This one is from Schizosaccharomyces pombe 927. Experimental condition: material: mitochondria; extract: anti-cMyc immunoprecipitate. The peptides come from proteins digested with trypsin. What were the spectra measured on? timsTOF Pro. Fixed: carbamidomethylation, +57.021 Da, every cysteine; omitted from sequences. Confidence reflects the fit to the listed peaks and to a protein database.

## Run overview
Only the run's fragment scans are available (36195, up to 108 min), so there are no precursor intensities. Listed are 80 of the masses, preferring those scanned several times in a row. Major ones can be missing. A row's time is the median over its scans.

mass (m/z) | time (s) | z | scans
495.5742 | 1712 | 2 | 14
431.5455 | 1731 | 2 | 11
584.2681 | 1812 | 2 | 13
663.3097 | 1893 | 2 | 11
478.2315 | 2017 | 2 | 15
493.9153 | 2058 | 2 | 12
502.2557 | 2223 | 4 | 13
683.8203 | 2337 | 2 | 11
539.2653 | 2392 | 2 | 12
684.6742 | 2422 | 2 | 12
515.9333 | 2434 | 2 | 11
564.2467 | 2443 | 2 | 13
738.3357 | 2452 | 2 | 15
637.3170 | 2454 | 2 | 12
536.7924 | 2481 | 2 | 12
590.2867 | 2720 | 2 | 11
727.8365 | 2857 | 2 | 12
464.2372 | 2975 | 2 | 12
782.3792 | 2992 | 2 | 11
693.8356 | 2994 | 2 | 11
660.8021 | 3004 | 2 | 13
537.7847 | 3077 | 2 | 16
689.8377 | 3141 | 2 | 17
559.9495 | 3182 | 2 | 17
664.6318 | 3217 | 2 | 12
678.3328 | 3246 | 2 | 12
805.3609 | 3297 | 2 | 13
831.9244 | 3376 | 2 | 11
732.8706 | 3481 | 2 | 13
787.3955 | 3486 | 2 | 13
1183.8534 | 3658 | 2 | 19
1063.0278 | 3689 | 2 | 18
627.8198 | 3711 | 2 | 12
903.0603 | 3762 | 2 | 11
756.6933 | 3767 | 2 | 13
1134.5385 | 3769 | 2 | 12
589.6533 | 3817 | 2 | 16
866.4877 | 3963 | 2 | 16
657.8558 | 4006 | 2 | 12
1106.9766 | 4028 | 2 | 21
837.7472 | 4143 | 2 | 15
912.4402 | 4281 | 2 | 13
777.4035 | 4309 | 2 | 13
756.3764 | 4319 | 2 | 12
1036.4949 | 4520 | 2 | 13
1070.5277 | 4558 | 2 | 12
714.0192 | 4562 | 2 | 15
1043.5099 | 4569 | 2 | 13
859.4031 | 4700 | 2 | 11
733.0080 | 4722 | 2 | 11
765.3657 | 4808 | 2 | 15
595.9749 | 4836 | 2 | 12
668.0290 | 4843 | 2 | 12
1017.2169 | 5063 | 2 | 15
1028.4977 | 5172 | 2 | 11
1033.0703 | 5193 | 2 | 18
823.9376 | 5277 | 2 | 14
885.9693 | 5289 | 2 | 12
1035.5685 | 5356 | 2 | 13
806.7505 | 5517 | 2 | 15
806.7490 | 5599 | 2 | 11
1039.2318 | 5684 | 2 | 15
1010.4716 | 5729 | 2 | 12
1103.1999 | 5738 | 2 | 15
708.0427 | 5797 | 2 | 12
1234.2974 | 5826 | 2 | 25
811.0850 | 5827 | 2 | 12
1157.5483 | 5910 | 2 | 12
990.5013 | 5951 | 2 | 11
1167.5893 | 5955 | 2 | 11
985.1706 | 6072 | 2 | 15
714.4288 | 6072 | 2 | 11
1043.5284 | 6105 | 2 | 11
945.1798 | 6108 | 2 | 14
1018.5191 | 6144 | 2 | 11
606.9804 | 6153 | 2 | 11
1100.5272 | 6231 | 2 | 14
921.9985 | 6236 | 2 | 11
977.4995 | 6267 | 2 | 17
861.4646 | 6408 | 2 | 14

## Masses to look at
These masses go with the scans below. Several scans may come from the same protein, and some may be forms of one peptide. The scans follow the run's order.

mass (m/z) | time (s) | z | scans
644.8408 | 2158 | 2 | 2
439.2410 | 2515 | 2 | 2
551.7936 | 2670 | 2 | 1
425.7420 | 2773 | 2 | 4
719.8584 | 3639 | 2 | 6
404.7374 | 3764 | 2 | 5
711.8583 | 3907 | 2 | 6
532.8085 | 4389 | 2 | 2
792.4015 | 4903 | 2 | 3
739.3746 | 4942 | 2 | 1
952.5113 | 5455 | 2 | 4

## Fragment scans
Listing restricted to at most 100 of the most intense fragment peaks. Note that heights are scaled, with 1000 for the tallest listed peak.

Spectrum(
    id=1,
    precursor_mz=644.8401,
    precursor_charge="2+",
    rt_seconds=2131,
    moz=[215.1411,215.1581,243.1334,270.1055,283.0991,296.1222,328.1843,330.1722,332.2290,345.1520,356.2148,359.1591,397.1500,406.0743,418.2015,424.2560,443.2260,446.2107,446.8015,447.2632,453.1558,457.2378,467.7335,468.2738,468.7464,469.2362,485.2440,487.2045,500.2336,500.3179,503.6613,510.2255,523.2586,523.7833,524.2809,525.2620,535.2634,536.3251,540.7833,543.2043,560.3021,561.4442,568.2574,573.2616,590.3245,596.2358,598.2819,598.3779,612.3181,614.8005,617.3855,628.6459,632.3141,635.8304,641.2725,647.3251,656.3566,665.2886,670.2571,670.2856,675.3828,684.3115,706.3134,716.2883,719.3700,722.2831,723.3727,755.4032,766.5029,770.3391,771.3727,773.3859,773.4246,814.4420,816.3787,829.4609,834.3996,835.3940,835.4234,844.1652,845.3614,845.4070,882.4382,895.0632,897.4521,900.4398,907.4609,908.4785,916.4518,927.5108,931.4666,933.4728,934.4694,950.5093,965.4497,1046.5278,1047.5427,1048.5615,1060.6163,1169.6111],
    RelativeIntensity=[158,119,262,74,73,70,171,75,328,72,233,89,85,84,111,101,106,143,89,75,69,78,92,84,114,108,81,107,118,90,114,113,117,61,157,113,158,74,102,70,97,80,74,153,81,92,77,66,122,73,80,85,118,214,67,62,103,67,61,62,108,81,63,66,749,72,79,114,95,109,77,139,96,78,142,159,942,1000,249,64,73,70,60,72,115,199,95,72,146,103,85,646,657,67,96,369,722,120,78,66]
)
Plausible peptides:
- EILVDANSN[Deamidated]GKK (prob. 95%)
Explained peaks:
mz,ion
215.1411,a2
243.1334,b2
332.2290,y3
356.2148,b3
447.2632,y4
523.7833,y10++
635.8304,prec-H2O++
719.3700,y7
755.4032,b7
816.3787,y8-H2O
834.3996,y8
916.4518,y9-NH3
933.4728,y9
934.4694,y9 isotope
1046.5278,y10

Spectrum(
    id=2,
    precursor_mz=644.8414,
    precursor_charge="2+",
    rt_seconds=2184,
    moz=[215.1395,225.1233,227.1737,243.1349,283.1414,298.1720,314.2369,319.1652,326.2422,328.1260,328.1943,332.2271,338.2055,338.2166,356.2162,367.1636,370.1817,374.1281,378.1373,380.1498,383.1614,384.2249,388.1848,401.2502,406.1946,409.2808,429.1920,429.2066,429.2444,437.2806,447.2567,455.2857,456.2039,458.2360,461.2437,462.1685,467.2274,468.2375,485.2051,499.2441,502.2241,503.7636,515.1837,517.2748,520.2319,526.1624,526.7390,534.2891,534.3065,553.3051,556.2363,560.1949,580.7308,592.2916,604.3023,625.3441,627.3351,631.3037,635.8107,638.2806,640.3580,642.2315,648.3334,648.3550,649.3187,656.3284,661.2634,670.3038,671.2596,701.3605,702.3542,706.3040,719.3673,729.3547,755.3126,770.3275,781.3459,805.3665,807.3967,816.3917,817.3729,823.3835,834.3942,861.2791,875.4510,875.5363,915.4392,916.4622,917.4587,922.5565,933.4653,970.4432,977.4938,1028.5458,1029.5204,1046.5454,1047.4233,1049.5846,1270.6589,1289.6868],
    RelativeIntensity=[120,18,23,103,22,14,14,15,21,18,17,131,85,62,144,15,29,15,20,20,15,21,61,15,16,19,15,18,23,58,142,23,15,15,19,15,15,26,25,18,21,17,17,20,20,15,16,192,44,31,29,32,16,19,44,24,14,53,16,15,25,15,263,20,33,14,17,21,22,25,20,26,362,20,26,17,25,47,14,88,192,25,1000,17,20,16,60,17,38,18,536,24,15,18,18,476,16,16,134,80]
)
Same precursor as scan 1. Recurring here: scan 1's b2, b3, y3, y4, y7, y8, y9 and y10.
Plausible peptides:
- EILVDANSN[Deamidated]GKK (prob. 98%)
Explained peaks:
mz,ion
215.1395,a2
225.1233,b2-H2O
227.1737,int(IL)
243.1349,b2
326.2422,int(ILV)
332.2271,y3
338.2055,b3-H2O
356.2162,b3
374.1281,int(NSN[Deamidated]G)
388.1848,int(SN[Deamidated]GK)
429.2444,y4-H2O
437.2806,b4-H2O
447.2567,y4
455.2857,b4
458.2360,y9-H2O++
467.2274,y9++
534.2891,y5
631.3037,y6-NH3
648.3334,y6
701.3605,y7-H2O
702.3542,y7-NH3
719.3673,y7
816.3917,y8-H2O
817.3729,y8-NH3
834.3942,y8
915.4392,y9-H2O
933.4653,y9
1028.5458,y10-H2O
1029.5204,y10-NH3
1046.5454,y10

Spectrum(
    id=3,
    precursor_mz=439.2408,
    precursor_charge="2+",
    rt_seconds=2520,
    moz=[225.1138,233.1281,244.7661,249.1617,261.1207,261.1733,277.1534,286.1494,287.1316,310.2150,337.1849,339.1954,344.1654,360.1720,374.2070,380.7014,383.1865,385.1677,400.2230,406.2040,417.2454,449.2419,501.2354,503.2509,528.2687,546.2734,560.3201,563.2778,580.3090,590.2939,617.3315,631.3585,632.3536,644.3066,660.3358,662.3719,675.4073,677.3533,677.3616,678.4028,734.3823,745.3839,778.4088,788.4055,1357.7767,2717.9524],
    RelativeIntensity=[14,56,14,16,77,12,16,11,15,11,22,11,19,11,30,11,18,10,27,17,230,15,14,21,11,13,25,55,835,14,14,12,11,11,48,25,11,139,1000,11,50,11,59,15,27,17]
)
Plausible peptides:
- VTPYLER (prob. 99%)
Explained peaks:
mz,ion
249.1617,int(YL-CO)
277.1534,int(YL)
286.1494,y2-H2O
287.1316,y2-NH3
374.2070,int(PYL)
380.7014,y6-H2O++
400.2230,y3-NH3
417.2454,y3
503.2509,int(PYLE)
563.2778,y4-NH3
580.3090,y4
660.3358,y5-NH3
677.3616,y5
778.4088,y6

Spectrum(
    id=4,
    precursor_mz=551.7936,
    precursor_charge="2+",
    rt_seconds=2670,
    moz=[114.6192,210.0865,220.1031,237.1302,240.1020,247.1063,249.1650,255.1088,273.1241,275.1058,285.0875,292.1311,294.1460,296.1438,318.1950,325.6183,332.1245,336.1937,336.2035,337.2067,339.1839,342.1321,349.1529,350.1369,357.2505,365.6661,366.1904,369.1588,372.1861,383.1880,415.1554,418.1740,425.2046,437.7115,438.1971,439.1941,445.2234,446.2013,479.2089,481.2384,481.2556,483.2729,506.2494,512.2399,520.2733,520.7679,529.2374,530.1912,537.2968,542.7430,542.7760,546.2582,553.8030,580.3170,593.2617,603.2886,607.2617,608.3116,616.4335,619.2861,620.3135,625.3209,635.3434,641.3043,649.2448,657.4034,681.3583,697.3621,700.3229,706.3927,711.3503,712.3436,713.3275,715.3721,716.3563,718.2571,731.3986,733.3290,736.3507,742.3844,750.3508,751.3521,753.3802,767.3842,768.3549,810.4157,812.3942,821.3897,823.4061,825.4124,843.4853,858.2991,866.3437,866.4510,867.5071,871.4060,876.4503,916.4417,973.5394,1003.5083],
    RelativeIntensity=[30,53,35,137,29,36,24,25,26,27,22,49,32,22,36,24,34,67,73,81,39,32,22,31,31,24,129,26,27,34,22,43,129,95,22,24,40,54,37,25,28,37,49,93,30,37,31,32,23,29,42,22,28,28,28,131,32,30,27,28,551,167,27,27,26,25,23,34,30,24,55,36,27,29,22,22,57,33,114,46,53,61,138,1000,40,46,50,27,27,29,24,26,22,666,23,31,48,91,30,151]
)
Plausible peptides:
- VHVFPYANR (prob. 99%)
Explained peaks:
mz,ion
237.1302,b2
318.1950,b3-H2O
336.2035,b3
349.1529,int(YAN)
446.2013,int(PYAN)
481.2556,int(HVFP)
483.2729,b4
580.3170,b5
603.2886,y5-NH3
620.3135,y5
750.3508,y6-NH3
767.3842,y6
866.4510,y7
1003.5083,y8
Likely co-fragmented peptide: GEYQLSYDK [z=2] - b3 350.1369, y3 425.2046, y5 625.3209, y6 753.3802, y7 916.4417

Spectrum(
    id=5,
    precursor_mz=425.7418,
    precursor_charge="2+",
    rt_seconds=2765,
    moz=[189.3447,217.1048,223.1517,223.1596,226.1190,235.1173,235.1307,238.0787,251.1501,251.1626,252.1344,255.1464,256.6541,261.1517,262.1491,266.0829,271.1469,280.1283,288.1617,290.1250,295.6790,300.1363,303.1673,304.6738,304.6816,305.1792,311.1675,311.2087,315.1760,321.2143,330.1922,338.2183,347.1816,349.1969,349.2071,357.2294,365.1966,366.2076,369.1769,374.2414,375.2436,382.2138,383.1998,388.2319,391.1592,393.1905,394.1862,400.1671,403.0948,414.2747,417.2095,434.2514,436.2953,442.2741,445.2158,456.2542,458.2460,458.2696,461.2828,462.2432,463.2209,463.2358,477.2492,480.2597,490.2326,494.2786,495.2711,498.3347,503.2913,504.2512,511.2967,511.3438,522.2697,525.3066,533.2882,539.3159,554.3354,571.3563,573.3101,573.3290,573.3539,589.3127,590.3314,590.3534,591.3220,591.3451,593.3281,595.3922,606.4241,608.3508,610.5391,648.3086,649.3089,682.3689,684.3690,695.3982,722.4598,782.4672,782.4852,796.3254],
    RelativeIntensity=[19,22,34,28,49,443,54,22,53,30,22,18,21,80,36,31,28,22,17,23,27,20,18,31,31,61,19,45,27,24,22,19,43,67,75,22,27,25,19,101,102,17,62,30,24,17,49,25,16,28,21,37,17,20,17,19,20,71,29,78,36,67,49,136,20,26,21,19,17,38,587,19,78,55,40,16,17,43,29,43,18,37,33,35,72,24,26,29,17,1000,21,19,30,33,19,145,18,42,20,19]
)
Plausible peptides:
- [Acetyl]-SIPHINK (prob. 90%)
Explained peaks:
mz,ion
261.1517,y2
304.6816,y5++
365.1966,int(HIN)
374.2414,y3
477.2492,b4
494.2786,y4-NH3
511.2967,y4
590.3314,b5
591.3220,y5-NH3
608.3508,y5

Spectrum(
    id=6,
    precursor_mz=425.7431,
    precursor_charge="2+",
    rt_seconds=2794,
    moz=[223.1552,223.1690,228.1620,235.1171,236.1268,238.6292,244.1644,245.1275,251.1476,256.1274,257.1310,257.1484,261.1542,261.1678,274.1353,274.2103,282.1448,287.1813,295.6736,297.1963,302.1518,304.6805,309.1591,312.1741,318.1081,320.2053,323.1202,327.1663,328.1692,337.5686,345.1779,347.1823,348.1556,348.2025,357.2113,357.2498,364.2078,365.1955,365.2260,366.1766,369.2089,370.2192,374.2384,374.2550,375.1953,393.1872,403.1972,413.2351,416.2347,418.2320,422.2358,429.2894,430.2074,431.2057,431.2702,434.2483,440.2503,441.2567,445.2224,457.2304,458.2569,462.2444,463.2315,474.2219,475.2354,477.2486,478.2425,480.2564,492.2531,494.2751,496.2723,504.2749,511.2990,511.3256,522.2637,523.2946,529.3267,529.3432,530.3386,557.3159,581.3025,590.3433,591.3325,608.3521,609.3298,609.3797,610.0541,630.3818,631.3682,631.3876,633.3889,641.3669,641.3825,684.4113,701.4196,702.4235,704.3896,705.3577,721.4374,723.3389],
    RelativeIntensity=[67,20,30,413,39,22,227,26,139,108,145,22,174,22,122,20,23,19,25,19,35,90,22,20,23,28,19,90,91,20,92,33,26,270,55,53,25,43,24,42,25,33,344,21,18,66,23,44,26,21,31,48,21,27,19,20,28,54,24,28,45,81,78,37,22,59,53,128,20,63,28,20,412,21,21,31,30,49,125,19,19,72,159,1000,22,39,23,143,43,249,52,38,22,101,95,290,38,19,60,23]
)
Same precursor as scan 5 and at about the same time. The peaks in common include scan 5's b4, y2, y3, y4, y5 and y5++.
Plausible peptides:
- [Acetyl]-SIPHINK (prob. 99%)
Explained peaks:
mz,ion
261.1542,y2
295.6736,b5++
304.6805,y5++
348.2025,int(IPH)
357.2113,y3-NH3
365.1955,int(HIN)
374.2384,y3
462.2444,int(PHIN)
477.2486,b4
494.2751,y4-NH3
511.2990,y4
591.3325,y5-NH3
608.3521,y5
721.4374,y6

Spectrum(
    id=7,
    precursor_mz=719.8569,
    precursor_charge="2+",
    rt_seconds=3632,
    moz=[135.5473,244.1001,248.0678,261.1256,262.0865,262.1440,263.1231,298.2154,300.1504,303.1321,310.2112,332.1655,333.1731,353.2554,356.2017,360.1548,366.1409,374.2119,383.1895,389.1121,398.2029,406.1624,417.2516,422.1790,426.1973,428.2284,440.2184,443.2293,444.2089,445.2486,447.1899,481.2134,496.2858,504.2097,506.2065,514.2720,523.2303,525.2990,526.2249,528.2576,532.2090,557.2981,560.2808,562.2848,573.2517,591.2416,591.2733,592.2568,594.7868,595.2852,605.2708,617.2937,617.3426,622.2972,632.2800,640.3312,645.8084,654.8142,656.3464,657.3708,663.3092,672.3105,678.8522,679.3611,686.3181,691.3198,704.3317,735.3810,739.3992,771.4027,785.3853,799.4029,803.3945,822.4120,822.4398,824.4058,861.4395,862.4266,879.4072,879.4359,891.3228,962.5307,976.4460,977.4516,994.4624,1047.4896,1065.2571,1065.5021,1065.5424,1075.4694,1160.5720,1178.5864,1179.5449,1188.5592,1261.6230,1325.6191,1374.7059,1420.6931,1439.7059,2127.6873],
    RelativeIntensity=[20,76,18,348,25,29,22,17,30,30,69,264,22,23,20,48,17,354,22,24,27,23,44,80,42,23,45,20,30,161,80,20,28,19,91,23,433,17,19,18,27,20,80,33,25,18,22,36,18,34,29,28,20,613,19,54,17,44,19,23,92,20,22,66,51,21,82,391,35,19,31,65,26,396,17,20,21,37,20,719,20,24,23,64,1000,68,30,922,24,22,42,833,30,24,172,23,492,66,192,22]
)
Plausible peptides:
- IM[Oxidation]LADGSIVTCSR (prob. 99%)
Explained peaks:
mz,ion
248.0678,int(CS)
261.1256,b2
262.0865,int(TC)
310.2112,b3-CH4SO
332.1655,int(M[Oxidation]LA)
356.2017,b3-H2O
374.2119,b3
417.2516,a4
422.1790,y3
440.2184,y8++
445.2486,b4
447.1899,int(M[Oxidation]LAD)
506.2065,y4-NH3
523.2303,y4
560.2808,b5
605.2708,y5-NH3
617.2937,b6
622.2972,y5
640.3312,b7-CH4SO
663.3092,y12++
686.3181,b7-H2O
704.3317,b7
735.3810,y6
799.4029,b8-H2O
822.4120,y7
879.4359,y8
976.4460,y9-H2O
994.4624,y9
1047.4896,y10-H2O
1065.5021,y10
1160.5720,y11-H2O
1178.5864,y11
1261.6230,y12-CH4SO
1325.6191,y12

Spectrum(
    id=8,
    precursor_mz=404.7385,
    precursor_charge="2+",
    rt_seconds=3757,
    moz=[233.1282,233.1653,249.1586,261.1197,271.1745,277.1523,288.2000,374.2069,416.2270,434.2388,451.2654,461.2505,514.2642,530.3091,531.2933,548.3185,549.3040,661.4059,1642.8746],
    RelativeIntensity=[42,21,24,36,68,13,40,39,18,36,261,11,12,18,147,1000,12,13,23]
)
Plausible peptides: no peptide assigned

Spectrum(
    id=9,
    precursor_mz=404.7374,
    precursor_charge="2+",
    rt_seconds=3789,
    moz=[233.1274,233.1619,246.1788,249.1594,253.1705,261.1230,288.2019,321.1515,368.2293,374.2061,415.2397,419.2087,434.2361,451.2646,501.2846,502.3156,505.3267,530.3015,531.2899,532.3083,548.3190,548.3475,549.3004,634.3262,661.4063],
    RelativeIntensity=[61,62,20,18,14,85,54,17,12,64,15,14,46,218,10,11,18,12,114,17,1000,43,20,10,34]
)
Plausible peptides: no peptide assigned

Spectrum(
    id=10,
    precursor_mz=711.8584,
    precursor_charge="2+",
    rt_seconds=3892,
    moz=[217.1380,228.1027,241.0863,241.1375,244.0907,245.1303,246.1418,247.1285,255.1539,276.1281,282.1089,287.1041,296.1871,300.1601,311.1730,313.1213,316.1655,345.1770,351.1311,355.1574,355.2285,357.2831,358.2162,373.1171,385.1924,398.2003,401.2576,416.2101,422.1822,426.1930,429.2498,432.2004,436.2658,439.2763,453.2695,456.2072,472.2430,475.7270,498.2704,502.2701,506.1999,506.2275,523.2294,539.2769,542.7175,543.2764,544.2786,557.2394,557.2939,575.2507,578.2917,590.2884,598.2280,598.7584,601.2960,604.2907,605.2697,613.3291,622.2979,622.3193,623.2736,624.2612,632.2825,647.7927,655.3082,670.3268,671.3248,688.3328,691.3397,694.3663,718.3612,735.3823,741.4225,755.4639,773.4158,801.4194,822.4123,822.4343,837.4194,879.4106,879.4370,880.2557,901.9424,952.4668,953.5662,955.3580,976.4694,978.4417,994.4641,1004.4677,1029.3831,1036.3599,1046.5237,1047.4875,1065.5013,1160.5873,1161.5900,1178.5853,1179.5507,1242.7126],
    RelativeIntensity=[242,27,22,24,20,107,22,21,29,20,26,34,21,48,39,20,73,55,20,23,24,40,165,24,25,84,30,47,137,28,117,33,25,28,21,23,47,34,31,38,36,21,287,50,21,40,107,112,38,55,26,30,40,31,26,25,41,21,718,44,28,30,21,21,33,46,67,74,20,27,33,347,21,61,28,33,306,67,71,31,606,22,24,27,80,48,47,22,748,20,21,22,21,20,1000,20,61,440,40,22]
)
Against scan 7, this peptide measures about 16.00 Da lighter. Recurring here: that scan's y4, y5, y6, y7, y8, y9, y10 and y11. Moved by the same mass: that scan's b2 to 245.1303, b3 to 358.2162, b4 to 429.2498, b5 to 544.2786, b6 to 601.2960.
Plausible peptides:
- IMLADGSIVTCSR (prob. 99%)
Explained peaks:
mz,ion
217.1380,a2
244.0907,int(ADG)
245.1303,b2
358.2162,b3
401.2576,a4
422.1822,y3
429.2498,b4
506.1999,y4-NH3
523.2294,y4
544.2786,b5
601.2960,b6
604.2907,y5-H2O
605.2697,y5-NH3
622.2979,y5
655.3082,y12++
670.3268,b7-H2O
688.3328,b7
718.3612,y6-NH3
735.3823,y6
801.4194,b8
822.4123,y7
879.4370,y8
994.4641,y9
1047.4875,y10-H2O
1065.5013,y10
1178.5853,y11

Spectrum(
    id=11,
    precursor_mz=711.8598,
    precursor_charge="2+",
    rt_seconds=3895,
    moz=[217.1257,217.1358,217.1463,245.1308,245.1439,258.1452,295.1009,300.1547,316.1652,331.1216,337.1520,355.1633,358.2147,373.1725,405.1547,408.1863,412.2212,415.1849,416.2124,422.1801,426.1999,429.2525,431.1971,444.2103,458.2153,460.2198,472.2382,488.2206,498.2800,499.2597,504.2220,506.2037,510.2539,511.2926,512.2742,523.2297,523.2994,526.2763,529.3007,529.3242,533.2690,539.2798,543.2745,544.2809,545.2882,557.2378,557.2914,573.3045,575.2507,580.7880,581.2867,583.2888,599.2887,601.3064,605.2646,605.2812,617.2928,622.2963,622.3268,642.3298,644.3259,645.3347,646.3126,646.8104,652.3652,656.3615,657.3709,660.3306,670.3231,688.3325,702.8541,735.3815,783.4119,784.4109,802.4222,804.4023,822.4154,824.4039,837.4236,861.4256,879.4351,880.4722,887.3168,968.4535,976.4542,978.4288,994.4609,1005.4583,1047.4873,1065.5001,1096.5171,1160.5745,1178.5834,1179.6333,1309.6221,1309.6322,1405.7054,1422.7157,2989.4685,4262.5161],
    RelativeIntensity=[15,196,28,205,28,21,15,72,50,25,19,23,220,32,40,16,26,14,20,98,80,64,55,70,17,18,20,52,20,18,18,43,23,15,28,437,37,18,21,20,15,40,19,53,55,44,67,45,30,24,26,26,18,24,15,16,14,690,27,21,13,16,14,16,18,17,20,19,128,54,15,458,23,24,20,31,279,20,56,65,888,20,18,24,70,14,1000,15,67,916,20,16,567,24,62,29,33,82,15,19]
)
The same precursor as scan 10 and at about the same time. Shared peaks include that scan's y4, y5, y6, y7, y8, y9, y10 and y11.
Plausible peptides:
- IMLADGSIVTCSR (prob. 99%)
Explained peaks:
mz,ion
217.1358,a2
245.1308,b2
258.1452,int(GSI)
300.1547,int(LAD)
331.1216,int(ADGS)
358.2147,b3
373.1725,int(DGSI)
405.1547,y3-NH3
422.1801,y3
429.2525,b4
431.1971,int(MLAD)
506.2037,y4-NH3
523.2297,y4
544.2809,b5
573.3045,a6
580.7880,y11-H2O++
581.2867,y11-NH3++
583.2888,b6-H2O
601.3064,b6
605.2646,y5-NH3
622.2963,y5
646.3126,y12-H2O++
646.8104,y12-H2O++ isotope
670.3231,b7-H2O
688.3325,b7
702.8541,prec-H2O++
735.3815,y6
783.4119,b8-H2O
804.4023,y7-H2O
822.4154,y7
861.4256,y8-H2O
879.4351,y8
976.4542,y9-H2O
994.4609,y9
1047.4873,y10-H2O
1065.5001,y10
1160.5745,y11-H2O
1178.5834,y11
1309.6221,y12
1422.7157,prec

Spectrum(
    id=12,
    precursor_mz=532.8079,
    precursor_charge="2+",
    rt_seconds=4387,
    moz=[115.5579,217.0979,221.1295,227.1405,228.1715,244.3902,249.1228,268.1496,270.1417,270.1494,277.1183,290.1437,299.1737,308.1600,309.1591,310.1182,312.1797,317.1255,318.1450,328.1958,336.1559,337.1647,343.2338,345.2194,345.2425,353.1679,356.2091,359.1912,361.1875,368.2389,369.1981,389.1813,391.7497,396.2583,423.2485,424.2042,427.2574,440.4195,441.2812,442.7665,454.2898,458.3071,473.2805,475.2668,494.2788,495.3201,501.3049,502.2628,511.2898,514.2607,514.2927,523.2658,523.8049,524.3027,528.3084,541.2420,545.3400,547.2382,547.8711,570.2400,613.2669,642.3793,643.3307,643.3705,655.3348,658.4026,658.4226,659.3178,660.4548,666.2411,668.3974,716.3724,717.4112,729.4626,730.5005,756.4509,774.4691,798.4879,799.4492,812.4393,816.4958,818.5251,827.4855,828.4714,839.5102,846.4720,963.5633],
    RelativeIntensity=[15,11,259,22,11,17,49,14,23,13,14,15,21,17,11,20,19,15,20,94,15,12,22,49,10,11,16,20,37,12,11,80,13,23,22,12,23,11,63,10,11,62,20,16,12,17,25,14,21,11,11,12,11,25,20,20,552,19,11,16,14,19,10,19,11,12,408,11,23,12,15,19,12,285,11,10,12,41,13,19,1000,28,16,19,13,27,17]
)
Plausible peptides:
- TFSAISLGLR (prob. 99%)
Explained peaks:
mz,ion
221.1295,a2
249.1228,b2
308.1600,a3
318.1450,b3-H2O
328.1958,y3-NH3
336.1559,b3
345.2194,y3
359.1912,int(SAIS)
389.1813,b4-H2O
441.2812,y4-NH3
458.3071,y4
473.2805,y9-H2O++
502.2628,b5-H2O
523.8049,prec-H2O++
524.3027,prec-NH3++
528.3084,y5-NH3
545.3400,y5
658.4226,y6
729.4626,y7
798.4879,y8-H2O
816.4958,y8
963.5633,y9

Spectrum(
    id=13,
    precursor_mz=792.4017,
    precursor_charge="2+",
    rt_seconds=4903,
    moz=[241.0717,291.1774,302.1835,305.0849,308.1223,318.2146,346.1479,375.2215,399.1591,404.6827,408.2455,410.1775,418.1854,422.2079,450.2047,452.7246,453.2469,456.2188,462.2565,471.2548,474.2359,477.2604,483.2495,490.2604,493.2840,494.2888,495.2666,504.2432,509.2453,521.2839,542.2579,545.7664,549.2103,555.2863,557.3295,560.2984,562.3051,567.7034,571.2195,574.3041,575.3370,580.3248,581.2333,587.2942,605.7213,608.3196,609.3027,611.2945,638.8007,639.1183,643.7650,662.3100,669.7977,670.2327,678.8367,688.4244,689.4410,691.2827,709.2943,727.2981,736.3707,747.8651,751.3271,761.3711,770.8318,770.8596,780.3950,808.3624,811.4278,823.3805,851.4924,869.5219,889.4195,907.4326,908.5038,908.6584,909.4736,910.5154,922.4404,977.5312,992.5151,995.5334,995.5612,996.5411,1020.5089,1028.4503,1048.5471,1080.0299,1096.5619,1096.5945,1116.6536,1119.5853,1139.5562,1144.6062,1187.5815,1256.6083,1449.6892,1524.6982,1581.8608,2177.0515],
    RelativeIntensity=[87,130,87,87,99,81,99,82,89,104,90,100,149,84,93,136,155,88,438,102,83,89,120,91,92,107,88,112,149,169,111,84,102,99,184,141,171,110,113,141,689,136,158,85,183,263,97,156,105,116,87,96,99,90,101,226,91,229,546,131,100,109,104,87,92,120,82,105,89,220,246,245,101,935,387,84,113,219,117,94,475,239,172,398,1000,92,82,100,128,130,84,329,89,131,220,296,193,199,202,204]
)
Plausible peptides:
- DIVCTSGYLLSLDK (prob. 99%)
Explained peaks:
mz,ion
375.2215,y3
462.2565,y4
557.3295,y5-H2O
575.3370,y5
688.4244,y6
851.4924,y7
908.5038,y8
977.5312,y9-H2O
995.5334,y9
1096.5945,y10
1256.6083,y11

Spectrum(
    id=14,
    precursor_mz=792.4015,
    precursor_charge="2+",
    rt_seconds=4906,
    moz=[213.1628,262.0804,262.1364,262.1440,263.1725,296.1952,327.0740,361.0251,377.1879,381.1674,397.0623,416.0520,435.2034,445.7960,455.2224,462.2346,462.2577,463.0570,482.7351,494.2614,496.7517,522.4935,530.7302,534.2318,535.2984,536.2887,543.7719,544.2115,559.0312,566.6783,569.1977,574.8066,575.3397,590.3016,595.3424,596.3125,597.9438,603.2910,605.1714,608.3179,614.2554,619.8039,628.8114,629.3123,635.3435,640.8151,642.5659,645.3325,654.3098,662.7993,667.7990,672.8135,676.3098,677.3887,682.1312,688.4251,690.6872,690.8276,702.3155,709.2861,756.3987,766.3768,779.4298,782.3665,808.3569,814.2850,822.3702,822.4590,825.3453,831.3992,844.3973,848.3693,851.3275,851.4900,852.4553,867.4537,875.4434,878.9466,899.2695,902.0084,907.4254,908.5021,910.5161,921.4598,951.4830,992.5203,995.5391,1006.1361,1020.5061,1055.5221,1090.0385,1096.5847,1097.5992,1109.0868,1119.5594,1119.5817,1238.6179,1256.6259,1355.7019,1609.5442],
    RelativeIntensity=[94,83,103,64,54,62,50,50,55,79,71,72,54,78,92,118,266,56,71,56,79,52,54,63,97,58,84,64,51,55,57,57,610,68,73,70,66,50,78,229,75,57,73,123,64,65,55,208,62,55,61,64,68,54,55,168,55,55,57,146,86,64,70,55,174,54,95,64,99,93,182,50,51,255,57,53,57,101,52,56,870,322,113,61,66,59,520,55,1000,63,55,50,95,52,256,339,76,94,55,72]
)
Same precursor as scan 13 and at about the same time. Shared peaks include scan 13's y4, y5, y6, y7, y8, y9, y10 and y11.
Plausible peptides:
- DIVCTSGYLLSLDK (prob. 99%)
Explained peaks:
mz,ion
262.1364,y2
462.2577,y4
575.3397,y5
619.8039,y11-H2O++
628.8114,y11++
676.3098,b6
688.4251,y6
851.4900,y7
908.5021,y8
995.5391,y9
1096.5847,y10
1238.6179,y11-H2O
1256.6259,y11
1355.7019,y12

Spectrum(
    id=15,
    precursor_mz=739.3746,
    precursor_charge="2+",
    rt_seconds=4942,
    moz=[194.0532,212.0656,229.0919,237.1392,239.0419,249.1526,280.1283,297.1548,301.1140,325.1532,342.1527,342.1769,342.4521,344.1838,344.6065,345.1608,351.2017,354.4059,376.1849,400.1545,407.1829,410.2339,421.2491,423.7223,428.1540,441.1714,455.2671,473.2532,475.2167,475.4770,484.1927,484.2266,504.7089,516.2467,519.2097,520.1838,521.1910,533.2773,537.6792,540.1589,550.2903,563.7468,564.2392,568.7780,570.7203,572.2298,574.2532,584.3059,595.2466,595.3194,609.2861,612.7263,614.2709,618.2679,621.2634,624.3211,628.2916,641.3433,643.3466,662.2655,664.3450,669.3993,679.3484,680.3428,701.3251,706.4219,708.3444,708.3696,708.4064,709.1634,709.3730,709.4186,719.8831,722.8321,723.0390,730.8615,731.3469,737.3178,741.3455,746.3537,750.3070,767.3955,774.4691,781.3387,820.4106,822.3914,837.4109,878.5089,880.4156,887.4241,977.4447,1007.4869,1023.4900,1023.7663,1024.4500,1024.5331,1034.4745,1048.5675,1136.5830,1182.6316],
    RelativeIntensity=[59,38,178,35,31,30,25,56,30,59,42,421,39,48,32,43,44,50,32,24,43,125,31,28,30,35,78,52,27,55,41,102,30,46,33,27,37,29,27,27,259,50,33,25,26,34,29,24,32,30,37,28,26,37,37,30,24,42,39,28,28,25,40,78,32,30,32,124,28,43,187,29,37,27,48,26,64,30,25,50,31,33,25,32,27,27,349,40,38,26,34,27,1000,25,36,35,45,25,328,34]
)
Plausible peptides:
- NNLIWESAEFVR (prob. 99%)
Explained peaks:
mz,ion
212.0656,b2-NH3
229.0919,b2
325.1532,b3-NH3
342.1769,b3
376.1849,int(EFV)
421.2491,y3
455.2671,b4
516.2467,int(IWES)
533.2773,y4-NH3
550.2903,y4
624.3211,b5-NH3
641.3433,b5
708.3696,y6
730.8615,prec-NH3++
837.4109,y7
1023.4900,y8
1136.5830,y9

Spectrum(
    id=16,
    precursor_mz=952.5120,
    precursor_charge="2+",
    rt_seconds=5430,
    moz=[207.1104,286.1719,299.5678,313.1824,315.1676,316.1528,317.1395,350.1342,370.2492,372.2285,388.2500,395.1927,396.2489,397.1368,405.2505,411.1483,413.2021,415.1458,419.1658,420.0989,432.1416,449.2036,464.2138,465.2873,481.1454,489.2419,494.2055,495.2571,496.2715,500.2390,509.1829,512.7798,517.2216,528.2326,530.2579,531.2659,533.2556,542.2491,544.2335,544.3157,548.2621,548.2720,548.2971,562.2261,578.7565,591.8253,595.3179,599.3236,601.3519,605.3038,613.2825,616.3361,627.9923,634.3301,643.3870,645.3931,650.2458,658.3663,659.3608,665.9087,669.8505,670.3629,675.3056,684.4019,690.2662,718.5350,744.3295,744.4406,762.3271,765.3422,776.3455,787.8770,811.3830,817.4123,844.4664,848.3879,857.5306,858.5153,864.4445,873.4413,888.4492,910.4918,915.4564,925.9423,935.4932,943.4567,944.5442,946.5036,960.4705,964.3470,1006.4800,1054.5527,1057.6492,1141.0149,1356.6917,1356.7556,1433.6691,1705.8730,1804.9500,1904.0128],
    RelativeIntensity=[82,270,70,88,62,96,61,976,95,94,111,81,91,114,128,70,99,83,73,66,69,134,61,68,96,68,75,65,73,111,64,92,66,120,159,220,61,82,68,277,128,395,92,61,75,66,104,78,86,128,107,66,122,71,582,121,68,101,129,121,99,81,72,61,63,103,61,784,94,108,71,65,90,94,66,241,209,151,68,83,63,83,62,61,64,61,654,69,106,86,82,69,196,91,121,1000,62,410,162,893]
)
Plausible peptides:
- VVSFDPDSLSITVQAGIR (prob. 99%)
Explained peaks:
mz,ion
286.1719,b3
316.1528,int(DSL)
350.1342,int(SFD)
413.2021,int(PDSL)
415.1458,int(DPDS)
449.2036,int(VSFD)
500.2390,int(PDSLS)
530.2579,b5-H2O
544.3157,y5
548.2720,b5
643.3870,y6
670.3629,y13-NH3++
744.4406,y7
857.5306,y8
944.5442,y9
960.4705,b9
1057.6492,y10
1356.7556,y13
1705.8730,y16
1804.9500,y17
1904.0128,prec

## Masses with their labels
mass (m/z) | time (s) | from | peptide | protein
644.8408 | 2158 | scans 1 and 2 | EILVDANSN[Deamidated]GKK | alo1
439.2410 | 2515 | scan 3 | VTPYLER | alo1
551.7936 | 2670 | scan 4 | VHVFPYANR | alo1
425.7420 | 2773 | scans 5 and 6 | [Acetyl]-SIPHINK | alo1
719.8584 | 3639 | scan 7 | IM[Oxidation]LADGSIVTCSR | alo1
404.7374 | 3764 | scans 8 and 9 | unknown | -
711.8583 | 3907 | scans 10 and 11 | IMLADGSIVTCSR | alo1
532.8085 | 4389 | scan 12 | TFSAISLGLR | alo1
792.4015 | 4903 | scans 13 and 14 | DIVCTSGYLLSLDK | alo1
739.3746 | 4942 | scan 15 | NNLIWESAEFVR | alo1
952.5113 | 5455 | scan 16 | VVSFDPDSLSITVQAGIR | alo1

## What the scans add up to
- Scans 1, 2, 3, 4, 5, 6, 7, 10, 11, 12, 13, 14, 15 and 16: 9 peptides of D-arabinono-1,4-lactone oxidase (alo1, Q9HDX8). These scans cover residues 2-8, 23-32, 42-53, 65-78, 82-99, 152-164, 215-235 and 280-286 of its 461 residues.